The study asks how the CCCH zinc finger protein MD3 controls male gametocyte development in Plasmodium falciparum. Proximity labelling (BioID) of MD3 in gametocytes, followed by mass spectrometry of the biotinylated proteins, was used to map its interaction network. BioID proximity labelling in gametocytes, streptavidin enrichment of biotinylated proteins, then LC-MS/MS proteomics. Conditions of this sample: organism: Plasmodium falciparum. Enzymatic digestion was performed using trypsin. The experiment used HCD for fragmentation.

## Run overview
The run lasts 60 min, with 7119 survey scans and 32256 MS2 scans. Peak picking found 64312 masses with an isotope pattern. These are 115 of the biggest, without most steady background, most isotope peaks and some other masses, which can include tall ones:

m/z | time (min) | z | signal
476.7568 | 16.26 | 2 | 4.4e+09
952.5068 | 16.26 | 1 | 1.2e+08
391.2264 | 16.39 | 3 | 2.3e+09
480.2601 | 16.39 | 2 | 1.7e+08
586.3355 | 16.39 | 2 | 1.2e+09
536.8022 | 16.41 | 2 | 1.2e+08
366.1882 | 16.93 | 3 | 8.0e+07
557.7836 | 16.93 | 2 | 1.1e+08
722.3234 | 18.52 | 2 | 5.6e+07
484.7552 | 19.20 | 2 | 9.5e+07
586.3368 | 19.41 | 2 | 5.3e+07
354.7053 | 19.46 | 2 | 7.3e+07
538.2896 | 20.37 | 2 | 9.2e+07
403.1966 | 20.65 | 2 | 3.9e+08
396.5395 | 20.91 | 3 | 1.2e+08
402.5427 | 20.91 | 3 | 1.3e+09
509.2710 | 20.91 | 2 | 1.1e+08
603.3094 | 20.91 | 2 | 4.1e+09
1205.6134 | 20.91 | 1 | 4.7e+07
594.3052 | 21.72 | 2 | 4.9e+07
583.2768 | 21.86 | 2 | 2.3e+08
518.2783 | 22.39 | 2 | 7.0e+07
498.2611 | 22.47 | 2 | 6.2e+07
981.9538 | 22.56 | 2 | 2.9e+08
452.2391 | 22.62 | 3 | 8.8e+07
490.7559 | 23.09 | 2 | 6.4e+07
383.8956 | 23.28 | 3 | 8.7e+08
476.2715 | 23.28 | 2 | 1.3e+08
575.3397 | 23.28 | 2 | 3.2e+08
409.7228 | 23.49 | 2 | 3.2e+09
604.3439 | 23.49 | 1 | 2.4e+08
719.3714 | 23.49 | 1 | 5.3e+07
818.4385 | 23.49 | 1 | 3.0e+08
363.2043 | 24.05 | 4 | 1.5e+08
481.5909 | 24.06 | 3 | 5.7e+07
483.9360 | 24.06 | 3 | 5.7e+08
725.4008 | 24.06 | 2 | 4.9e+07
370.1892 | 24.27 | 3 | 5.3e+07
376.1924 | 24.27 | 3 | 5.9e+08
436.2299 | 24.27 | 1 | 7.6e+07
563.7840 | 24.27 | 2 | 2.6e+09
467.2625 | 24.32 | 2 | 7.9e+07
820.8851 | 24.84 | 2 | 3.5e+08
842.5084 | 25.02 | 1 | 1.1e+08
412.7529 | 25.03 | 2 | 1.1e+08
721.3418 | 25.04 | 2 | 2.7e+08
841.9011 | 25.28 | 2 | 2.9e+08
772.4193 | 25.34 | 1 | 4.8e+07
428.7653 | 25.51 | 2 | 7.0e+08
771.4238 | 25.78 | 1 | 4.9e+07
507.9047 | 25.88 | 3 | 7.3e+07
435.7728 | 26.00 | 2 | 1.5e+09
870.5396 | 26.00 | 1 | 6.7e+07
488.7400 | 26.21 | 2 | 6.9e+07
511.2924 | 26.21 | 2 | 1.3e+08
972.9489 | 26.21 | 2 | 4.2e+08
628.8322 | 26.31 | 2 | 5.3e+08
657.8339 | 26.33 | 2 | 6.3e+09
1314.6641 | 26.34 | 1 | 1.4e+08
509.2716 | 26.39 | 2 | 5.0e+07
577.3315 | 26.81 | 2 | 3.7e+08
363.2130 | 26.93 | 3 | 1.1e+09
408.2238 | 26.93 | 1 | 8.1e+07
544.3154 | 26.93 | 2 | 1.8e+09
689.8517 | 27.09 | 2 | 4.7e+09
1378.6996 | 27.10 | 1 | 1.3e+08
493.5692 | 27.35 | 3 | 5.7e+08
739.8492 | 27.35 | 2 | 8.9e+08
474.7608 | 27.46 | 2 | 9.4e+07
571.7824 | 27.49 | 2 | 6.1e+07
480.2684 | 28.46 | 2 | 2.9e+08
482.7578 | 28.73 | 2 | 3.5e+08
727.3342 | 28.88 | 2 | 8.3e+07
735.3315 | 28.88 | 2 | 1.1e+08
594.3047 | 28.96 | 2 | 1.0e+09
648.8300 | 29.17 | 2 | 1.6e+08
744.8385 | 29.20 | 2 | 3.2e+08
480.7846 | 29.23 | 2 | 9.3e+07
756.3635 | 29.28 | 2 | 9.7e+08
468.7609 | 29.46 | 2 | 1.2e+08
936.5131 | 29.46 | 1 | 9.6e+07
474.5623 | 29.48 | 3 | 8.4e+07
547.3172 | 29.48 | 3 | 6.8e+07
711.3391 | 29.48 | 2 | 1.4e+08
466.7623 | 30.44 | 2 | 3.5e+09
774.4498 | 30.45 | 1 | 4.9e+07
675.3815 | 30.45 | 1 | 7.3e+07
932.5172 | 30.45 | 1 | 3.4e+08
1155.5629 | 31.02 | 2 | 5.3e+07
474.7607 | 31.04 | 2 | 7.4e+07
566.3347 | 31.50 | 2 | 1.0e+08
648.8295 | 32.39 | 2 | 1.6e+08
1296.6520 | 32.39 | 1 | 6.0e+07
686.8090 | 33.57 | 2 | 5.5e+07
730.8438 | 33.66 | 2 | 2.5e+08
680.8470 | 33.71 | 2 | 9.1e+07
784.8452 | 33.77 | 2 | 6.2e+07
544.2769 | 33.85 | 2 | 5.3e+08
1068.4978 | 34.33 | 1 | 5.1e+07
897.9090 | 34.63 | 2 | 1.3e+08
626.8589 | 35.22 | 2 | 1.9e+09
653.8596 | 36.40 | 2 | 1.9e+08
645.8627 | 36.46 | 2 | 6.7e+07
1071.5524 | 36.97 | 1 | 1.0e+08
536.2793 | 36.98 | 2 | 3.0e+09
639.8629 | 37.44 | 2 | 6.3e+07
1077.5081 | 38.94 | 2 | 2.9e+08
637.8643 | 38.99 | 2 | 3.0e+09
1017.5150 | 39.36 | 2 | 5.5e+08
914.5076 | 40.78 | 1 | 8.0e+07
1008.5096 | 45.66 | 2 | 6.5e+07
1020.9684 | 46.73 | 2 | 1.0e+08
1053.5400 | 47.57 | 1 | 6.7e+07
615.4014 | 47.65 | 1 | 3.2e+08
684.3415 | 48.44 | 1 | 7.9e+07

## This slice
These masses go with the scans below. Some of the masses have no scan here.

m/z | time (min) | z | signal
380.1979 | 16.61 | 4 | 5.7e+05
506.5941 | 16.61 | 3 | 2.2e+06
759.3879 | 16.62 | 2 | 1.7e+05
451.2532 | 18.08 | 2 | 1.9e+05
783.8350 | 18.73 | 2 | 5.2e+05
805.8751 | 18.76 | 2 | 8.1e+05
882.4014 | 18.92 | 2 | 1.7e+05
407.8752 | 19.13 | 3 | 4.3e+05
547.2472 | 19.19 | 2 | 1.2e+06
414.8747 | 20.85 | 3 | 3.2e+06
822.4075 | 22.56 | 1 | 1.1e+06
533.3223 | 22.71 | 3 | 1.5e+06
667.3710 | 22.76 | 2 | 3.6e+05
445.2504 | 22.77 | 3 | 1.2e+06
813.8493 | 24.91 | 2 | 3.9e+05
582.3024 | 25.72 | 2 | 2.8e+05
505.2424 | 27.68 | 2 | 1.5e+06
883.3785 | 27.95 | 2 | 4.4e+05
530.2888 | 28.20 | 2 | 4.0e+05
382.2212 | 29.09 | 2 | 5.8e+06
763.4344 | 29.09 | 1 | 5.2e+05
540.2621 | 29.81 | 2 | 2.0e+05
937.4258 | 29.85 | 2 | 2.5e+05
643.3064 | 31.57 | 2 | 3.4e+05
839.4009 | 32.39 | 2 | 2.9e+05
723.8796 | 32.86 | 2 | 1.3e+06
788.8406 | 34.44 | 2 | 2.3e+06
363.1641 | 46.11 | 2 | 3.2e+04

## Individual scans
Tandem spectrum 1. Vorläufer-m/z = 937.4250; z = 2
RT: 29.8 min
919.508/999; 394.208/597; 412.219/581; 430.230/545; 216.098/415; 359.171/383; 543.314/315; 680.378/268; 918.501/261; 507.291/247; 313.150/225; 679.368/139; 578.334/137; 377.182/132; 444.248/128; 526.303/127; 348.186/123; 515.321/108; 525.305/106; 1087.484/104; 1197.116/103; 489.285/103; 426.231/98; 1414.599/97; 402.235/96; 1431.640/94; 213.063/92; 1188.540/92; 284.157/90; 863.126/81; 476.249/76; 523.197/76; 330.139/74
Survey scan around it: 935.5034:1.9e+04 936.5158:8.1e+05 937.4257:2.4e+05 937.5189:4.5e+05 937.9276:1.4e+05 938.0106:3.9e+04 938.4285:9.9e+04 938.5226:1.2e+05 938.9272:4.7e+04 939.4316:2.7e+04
Annotation:
y3	348.186
y9	1087.484
y10	1188.540
y12	1431.640
b2	216.098
b3	330.139
y4-NH3	444.248
y12-NH3	1414.599
Putative peptide: NTNINETYMNSMINSK
Conf.: 90%

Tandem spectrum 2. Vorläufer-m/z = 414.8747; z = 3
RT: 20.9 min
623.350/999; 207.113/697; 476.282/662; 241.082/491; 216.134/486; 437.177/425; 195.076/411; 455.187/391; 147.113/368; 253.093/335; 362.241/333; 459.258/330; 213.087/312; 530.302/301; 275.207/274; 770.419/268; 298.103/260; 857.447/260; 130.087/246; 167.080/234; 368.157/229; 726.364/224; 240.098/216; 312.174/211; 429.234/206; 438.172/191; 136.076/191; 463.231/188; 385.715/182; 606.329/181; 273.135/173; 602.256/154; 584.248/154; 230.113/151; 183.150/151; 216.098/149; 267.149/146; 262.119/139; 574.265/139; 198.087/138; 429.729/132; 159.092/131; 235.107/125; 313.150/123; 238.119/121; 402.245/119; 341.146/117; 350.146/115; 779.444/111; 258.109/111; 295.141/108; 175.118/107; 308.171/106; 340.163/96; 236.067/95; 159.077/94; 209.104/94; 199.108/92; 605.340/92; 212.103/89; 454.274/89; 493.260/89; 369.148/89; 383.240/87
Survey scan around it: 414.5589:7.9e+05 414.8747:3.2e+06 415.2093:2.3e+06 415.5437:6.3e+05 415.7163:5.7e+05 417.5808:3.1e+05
Annotation:
y1	147.113
y2	275.207
y3	362.241
y4	476.282
y5	623.350
y5^2+	312.174
y6	770.419
y6^2+	385.715
y7	857.447
y7^2+	429.234
y9^2+	493.260
b2	258.109
y1-NH3	130.087
y4-NH3	459.258
y5-H2O	605.340
y5-NH3	606.329
b2-H2O	240.098
b2-NH3	241.082
b3-NH3	298.103
b4-H2O	368.157
b5-H2O	455.187
b6-H2O	602.256
a2	230.113
internal-AS	159.077
internal-GAS-H2O	198.087
internal-SF-CO	207.113
internal-GAS	216.098
internal-SK	216.134
internal-SF	235.107
internal-FN	262.119
internal-FF-CO	267.149
internal-FF	295.141
Putative peptide: QEGASFFNSKK
Conf.: 99%

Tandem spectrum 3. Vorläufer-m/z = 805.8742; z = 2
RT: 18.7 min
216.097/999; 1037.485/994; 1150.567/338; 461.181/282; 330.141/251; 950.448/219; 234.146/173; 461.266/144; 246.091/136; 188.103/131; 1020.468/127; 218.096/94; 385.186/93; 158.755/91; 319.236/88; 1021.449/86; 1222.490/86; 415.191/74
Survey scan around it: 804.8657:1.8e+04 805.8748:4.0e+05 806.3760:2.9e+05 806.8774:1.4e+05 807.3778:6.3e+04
Annotation:
y2	234.146
y4	461.266
y9	950.448
y10	1037.485
y11	1150.567
b2	216.097
b3	330.141
b4	461.181
y10-NH3	1020.468
a2	188.103
internal-NM-CO	218.096
internal-NM	246.091
Putative peptide: NTNMISSNSNSNISK
Conf.: 99%

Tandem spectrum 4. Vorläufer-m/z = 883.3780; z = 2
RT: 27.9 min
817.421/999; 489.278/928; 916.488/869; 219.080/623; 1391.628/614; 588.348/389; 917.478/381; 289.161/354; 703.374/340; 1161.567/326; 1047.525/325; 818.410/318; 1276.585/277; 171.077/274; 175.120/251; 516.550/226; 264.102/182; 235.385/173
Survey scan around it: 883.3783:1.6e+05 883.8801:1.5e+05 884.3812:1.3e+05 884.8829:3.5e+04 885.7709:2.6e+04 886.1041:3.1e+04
Annotation:
y1	175.120
y2	289.161
y4	489.278
y5	588.348
y6	703.374
y7	817.421
y8	916.488
y9	1047.525
y10	1161.567
y11	1276.585
y12	1391.628
a2	219.080
Putative peptide: DMQDDNMVNDVSINR
Conf.: 99%

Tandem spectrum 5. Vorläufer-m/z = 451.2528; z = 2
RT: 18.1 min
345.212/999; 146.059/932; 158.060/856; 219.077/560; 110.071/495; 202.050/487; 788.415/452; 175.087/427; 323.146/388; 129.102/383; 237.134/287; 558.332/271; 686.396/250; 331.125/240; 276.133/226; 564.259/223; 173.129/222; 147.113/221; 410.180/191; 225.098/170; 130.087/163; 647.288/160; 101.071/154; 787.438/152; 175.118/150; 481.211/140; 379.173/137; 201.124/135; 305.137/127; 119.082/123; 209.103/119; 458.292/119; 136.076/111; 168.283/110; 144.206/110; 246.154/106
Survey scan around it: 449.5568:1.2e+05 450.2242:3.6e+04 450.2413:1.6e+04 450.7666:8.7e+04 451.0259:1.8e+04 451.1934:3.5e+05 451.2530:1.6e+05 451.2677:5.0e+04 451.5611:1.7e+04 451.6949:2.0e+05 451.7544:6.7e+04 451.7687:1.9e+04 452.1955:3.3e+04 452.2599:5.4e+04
Annotation:
y1	147.113
y3	345.212
y4	458.292
y7	788.415
b2	201.124
y1-H2O	129.102
y1-NH3	130.087
a2	173.129
internal-SQD	331.125
Imm-Q	101.071
Putative peptide: ISQDIPTK
Conf.: 98%

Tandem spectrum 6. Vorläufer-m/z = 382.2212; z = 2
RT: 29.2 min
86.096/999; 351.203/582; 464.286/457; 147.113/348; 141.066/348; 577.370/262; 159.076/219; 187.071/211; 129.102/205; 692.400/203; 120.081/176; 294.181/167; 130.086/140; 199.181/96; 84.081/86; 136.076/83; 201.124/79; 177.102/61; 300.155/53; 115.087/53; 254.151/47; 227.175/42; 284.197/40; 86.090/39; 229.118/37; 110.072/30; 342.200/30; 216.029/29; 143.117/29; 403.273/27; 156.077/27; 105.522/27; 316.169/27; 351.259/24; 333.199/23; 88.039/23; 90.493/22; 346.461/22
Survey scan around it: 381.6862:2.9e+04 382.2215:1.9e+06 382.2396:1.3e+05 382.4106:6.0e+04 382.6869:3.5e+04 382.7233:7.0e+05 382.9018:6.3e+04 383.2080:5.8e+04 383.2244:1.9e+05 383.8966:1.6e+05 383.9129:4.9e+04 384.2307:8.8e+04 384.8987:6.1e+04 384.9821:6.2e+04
Annotation:
y1	147.113
y2	294.181
y3	351.203
y4	464.286
y5	577.370
y6	692.400
b2	187.071
b3	300.155
y1-H2O	129.102
y1-NH3	130.086
a2	159.076
internal-II-CO	199.181
internal-DI-CO	201.124
internal-II	227.175
internal-DI	229.118
internal-IIG	284.197
internal-DII	342.200
Imm-K-NH3	84.081
Imm-L/I	86.096
Imm-D	88.039
Imm-F	120.081
Putative peptide: ADIIGFK
Conf.: 99%

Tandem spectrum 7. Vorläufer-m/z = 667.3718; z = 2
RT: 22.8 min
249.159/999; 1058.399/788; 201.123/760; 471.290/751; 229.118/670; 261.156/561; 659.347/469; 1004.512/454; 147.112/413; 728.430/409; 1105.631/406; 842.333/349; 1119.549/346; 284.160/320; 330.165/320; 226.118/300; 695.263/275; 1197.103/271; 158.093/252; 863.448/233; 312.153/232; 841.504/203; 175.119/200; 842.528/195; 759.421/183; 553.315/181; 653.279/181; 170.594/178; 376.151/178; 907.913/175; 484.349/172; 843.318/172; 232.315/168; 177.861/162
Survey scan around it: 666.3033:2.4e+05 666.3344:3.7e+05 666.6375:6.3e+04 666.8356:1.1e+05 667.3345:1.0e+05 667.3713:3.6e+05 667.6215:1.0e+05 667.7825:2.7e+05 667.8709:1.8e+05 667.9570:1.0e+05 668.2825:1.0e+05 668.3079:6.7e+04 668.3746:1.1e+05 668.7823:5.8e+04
Annotation:
y1	147.112
y2	261.156
y4	471.290
y6	728.430
y7	841.504
y9	1105.631
y9^2+	553.315
b2	229.118
b3	330.165
b7	863.448
b3-H2O	312.153
a2	201.123
Putative peptide: VETYLKEPINK
Conf.: 99%

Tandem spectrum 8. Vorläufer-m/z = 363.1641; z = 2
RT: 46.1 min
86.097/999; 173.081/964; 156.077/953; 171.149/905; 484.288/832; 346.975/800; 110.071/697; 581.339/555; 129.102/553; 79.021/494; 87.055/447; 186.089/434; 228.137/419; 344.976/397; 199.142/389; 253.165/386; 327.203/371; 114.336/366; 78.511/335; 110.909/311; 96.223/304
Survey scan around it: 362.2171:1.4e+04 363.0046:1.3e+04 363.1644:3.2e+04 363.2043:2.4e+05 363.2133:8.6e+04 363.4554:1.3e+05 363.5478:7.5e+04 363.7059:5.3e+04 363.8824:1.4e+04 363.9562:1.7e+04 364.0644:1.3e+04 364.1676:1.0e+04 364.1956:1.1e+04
Annotation: -
Putative peptide: not identified

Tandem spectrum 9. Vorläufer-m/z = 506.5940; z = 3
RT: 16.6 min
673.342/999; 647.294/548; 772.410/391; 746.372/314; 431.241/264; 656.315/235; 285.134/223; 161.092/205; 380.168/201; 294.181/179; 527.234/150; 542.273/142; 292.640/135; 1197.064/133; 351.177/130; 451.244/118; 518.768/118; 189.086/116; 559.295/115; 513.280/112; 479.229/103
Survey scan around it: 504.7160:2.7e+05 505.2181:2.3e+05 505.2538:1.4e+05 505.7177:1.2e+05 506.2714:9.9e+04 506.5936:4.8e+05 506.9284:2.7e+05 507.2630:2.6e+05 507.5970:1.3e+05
Annotation:
y2	294.181
y3	431.241
y4	559.295
y5	673.342
y6	772.410
b2	189.086
b6	647.294
b7	746.372
y4-NH3	542.273
y5-NH3	656.315
a2	161.092
internal-HF	285.134
internal-NQH	380.168
internal-NQHF	527.234
Putative peptide: TSKESNVVNQHFK
Conf.: 99%

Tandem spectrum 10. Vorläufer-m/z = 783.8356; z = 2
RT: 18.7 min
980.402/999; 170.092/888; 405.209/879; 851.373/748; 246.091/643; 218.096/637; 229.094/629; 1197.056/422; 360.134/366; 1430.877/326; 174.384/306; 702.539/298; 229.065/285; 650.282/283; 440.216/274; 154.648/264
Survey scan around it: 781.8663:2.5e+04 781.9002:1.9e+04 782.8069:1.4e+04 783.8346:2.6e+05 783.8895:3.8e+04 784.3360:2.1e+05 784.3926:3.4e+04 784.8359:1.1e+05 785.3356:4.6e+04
Annotation:
y4	405.209
y6	650.282
y8	851.373
y9	980.402
b2	246.091
b3	360.134
b2-NH3	229.065
a2	218.096
internal-NN	229.094
Putative peptide: NMNNLESNNMSGNK
Conf.: 90%

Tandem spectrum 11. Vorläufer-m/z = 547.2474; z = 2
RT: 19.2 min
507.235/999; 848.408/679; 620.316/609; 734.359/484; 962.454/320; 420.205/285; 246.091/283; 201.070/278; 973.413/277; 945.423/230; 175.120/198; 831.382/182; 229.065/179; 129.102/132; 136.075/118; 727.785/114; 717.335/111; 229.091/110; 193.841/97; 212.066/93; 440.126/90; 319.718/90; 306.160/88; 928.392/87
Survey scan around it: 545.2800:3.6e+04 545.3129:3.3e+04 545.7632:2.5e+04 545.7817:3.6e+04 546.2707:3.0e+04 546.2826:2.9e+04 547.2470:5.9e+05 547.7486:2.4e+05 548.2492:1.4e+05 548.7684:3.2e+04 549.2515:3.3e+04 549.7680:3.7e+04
Annotation:
y1	175.120
y2	306.160
y3	420.205
y4	507.235
y5	620.316
y6	734.359
y7	848.408
y8	962.454
b2	246.091
y6-NH3	717.335
y7-NH3	831.382
y8-NH3	945.423
b2-NH3	229.065
Putative peptide: MNNNLSNMR
Conf.: 99%

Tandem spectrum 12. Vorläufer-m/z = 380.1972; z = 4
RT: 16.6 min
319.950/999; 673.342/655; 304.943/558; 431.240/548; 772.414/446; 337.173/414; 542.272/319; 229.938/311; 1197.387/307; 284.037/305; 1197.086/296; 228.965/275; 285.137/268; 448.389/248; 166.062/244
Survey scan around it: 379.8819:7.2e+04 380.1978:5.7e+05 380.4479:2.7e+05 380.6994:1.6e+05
The same neutral mass as scan 9, in a different charge state and at about the same time. Shared peaks include that scan's y3, y5 and y6.
Annotation:
y3	431.240
y5	673.342
y5^2+	337.173
y6	772.414
y4-NH3	542.272
Putative peptide: TSKESNVVNQHFK
Conf.: 90%

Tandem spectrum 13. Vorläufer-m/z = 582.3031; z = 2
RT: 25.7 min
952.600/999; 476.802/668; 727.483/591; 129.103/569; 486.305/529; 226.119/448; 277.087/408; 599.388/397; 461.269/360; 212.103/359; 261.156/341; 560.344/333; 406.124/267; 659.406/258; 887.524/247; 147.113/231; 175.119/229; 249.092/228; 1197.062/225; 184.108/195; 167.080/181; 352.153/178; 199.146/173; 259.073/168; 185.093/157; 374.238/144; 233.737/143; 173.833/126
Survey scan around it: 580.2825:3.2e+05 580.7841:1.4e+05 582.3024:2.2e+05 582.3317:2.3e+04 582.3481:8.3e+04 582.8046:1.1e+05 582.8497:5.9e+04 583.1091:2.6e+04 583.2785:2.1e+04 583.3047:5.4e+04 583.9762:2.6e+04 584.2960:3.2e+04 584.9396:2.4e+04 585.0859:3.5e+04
Annotation:
y1	147.113
y2	261.156
y3	374.238
y4	461.269
y5	560.344
y6	659.406
y8	887.524
b2	277.087
b3	406.124
y1-H2O	129.103
b2-H2O	259.073
a2	249.092
Putative peptide: M[Oxidation]EEVVVSLNK
Conf.: 99%

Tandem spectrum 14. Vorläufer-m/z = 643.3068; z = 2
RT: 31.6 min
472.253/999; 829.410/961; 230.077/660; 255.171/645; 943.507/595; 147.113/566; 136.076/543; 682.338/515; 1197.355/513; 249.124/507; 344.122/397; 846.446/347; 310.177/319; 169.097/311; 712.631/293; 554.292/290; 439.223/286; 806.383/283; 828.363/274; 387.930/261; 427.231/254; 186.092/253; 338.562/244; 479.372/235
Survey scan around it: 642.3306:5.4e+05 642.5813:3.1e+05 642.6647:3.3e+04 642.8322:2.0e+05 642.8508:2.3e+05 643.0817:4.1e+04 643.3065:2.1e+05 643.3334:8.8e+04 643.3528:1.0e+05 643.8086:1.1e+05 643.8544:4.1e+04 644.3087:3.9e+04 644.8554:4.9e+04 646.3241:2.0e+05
Annotation:
y1	147.113
y2	310.177
y3	439.223
y6	682.338
y7	829.410
b2	230.077
b3	344.122
Imm-Y	136.076
Putative peptide: DNNLFGSVEYK
Conf.: 99%

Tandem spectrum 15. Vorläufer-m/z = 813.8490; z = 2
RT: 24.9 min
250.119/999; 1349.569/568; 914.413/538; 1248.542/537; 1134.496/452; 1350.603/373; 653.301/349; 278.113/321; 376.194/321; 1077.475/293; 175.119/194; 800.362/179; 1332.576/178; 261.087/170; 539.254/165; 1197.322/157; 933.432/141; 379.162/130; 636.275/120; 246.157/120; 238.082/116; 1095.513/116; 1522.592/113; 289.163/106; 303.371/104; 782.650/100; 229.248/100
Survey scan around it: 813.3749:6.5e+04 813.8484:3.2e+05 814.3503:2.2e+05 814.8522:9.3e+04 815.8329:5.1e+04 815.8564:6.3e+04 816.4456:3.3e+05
Annotation:
y1	175.119
y2	289.163
y3	376.194
y4	539.254
y5	653.301
y6	800.362
y7	914.413
y8	1077.475
y9	1134.496
y10	1248.542
b2	278.113
b3	379.162
y5-NH3	636.275
y11-NH3	1332.576
b2-NH3	261.087
a2	250.119
Putative peptide: NYTNGYNFNYSNR
Conf.: 99%

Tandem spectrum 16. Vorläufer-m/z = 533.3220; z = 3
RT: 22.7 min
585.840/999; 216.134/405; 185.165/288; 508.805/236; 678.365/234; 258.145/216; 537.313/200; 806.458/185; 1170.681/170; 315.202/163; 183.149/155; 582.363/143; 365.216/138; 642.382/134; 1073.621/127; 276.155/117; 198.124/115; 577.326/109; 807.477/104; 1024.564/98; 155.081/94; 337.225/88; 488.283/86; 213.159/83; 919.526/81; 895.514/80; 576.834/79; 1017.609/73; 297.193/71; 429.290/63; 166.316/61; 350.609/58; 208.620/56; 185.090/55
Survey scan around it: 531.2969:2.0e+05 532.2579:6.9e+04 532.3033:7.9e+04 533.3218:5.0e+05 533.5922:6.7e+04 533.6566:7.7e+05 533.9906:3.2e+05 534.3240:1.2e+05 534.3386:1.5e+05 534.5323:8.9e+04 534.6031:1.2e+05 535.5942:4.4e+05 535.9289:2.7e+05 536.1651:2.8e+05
Annotation:
y2	276.155
y5	577.326
y6	678.365
y7	806.458
y9^2+	508.805
y10	1073.621
y10^2+	537.313
y11	1170.681
y11^2+	585.840
y12^2+	642.382
b2	216.134
b3	315.202
b6	582.363
y2-H2O	258.145
y11-H2O^2+	576.834
b2-H2O	198.124
b3-H2O	297.193
internal-PG	155.081
internal-VI-CO	185.165
internal-VI	213.159
internal-IPGP	365.216
Putative peptide: SKVIPGPIKTTTVEK
Conf.: 99%

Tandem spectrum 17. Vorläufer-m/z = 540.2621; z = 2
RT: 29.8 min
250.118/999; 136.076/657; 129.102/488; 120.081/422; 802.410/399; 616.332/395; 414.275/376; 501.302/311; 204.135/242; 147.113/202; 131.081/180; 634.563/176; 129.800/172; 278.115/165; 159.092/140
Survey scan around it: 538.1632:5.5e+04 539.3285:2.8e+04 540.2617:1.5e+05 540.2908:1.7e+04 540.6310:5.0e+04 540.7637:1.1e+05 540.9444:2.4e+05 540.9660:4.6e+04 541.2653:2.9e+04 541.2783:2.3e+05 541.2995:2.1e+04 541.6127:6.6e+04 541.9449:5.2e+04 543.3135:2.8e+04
Annotation:
y1	147.113
y2	204.135
y4	414.275
y5	501.302
y6	616.332
y7	802.410
b2	278.115
y1-H2O	129.102
a2	250.118
Imm-Y	136.076
Imm-W	159.092
Putative peptide: NYWDSPLGK
Conf.: 99%

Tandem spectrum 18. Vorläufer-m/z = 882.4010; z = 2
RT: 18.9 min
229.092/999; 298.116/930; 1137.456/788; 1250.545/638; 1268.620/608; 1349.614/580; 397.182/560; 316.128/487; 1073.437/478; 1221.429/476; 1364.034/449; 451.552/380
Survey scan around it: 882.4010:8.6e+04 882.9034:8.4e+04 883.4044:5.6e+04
Annotation:
y9	1137.456
y10	1250.545
y11	1349.614
b2	229.092
b3	316.128
b3-H2O	298.116
b4-H2O	397.182
Putative peptide: NNSVVLNNTNM[Oxidation]EENR
Conf.: 90%

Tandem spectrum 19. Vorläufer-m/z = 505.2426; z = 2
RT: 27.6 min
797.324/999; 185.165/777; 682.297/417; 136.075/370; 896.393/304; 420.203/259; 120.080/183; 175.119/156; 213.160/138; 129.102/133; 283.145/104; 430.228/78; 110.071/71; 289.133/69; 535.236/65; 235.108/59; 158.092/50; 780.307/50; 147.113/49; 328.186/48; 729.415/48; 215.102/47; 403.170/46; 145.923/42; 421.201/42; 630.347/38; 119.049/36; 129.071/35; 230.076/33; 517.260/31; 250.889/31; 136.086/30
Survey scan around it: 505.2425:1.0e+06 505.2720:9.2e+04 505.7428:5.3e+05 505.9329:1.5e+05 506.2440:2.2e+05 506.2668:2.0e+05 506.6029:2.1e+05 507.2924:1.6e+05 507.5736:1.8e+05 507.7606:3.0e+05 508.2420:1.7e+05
Annotation:
y1	175.119
y3	420.203
y4	535.236
y5	682.297
y6	797.324
y7	896.393
b2	213.160
b3	328.186
y1-NH3	158.092
y2-NH3	289.133
y3-NH3	403.170
y6-NH3	780.307
a2	185.165
internal-VD	215.102
internal-DN	230.076
Imm-F	120.080
Putative peptide: IVDFDNMR
Conf.: 99%

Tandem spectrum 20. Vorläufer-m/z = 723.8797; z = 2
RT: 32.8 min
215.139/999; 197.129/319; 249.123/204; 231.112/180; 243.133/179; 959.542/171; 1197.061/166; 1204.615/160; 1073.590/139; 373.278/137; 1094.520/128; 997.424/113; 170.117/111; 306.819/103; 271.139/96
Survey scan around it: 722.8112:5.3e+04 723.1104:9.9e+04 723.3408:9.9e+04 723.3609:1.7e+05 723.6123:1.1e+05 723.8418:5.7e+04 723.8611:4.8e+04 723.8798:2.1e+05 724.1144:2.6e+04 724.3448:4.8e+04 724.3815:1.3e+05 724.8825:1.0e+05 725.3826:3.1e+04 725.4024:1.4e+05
Annotation:
y3	373.278
y8	959.542
y9	1073.590
y10	1204.615
b2	243.133
a2	215.139
Putative peptide: EIMNTEENIILK
Conf.: 90%

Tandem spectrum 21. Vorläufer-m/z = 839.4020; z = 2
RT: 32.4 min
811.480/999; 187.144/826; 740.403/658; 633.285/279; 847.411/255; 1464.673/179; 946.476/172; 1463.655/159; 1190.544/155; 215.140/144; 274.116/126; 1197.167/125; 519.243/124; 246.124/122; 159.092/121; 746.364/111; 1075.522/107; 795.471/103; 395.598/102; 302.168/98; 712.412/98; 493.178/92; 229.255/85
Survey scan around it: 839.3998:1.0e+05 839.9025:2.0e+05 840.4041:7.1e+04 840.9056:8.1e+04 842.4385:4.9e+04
Annotation:
y4	519.243
y5	633.285
y6	746.364
y7	847.411
y8	946.476
y9	1075.522
y10	1190.544
y12	1463.655
b2	215.140
b3	302.168
a2	187.144
internal-SW-CO	246.124
internal-SW	274.116
Imm-W	159.092
Putative peptide: TISWDEVTINEQDK
Conf.: 99%

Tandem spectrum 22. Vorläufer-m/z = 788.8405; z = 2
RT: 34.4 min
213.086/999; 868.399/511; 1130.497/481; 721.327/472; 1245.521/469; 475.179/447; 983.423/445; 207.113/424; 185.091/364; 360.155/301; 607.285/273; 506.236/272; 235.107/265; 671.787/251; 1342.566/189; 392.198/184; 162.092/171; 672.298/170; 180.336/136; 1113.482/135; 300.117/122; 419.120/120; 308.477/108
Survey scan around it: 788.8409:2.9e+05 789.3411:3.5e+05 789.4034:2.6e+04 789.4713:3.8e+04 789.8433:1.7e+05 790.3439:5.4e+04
Annotation:
y3	392.198
y4	506.236
y5	607.285
y6	721.327
y7	868.399
y8	983.423
y9	1130.497
y10	1245.521
y11	1342.566
y11^2+	671.787
b2	235.107
y9-NH3	1113.482
a2	207.113
internal-SP	185.091
internal-PD	213.086
internal-SPD	300.117
internal-PDF	360.155
internal-PDFD	475.179
Putative peptide: FSPDFDFNTNNMK
Conf.: 99%

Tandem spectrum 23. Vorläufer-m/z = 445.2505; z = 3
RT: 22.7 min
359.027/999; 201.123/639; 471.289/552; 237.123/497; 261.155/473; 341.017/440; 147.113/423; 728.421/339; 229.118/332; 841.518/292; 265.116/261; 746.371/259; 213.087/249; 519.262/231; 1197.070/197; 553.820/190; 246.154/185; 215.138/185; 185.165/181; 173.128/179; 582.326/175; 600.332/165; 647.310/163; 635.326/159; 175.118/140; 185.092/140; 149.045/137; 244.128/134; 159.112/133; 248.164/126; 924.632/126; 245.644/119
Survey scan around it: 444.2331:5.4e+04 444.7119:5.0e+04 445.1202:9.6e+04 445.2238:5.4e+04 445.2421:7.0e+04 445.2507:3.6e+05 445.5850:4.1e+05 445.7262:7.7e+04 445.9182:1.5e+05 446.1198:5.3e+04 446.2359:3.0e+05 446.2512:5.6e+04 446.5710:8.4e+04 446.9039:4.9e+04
The same neutral mass as scan 7, in a different charge state and at about the same time. Recurring here: scan 7's b2, y1, y2, y4, y6 and y7.
Annotation:
y1	147.113
y2	261.155
y4	471.289
y5	600.332
y6	728.421
y7	841.518
b2	229.118
y2-NH3	244.128
y5-H2O	582.326
a2	201.123
Putative peptide: VETYLKEPINK
Conf.: 99%

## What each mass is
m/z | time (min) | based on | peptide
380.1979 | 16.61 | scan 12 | TSKESNVVNQHFK
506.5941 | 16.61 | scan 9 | TSKESNVVNQHFK
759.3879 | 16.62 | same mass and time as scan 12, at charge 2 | TSKESNVVNQHFK
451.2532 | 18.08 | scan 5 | ISQDIPTK
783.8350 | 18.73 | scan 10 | NMNNLESNNMSGNK
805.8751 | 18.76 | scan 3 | NTNMISSNSNSNISK
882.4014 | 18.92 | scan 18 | NNSVVLNNTNM[Oxidation]EENR
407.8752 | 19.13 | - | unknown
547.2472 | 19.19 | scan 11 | MNNNLSNMR
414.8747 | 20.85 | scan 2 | QEGASFFNSKK
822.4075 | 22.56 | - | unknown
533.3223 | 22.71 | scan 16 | SKVIPGPIKTTTVEK
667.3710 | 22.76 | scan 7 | VETYLKEPINK
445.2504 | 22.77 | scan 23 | VETYLKEPINK
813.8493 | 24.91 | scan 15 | NYTNGYNFNYSNR
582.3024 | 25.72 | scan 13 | M[Oxidation]EEVVVSLNK
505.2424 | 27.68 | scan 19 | IVDFDNMR
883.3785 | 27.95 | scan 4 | DMQDDNMVNDVSINR
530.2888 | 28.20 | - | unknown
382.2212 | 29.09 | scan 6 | ADIIGFK
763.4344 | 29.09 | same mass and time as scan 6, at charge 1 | ADIIGFK
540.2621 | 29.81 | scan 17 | NYWDSPLGK
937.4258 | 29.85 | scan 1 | NTNINETYMNSMINSK
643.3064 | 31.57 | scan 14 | DNNLFGSVEYK
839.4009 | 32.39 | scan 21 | TISWDEVTINEQDK
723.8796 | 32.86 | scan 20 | EIMNTEENIILK
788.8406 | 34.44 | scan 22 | FSPDFDFNTNNMK
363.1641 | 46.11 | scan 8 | unknown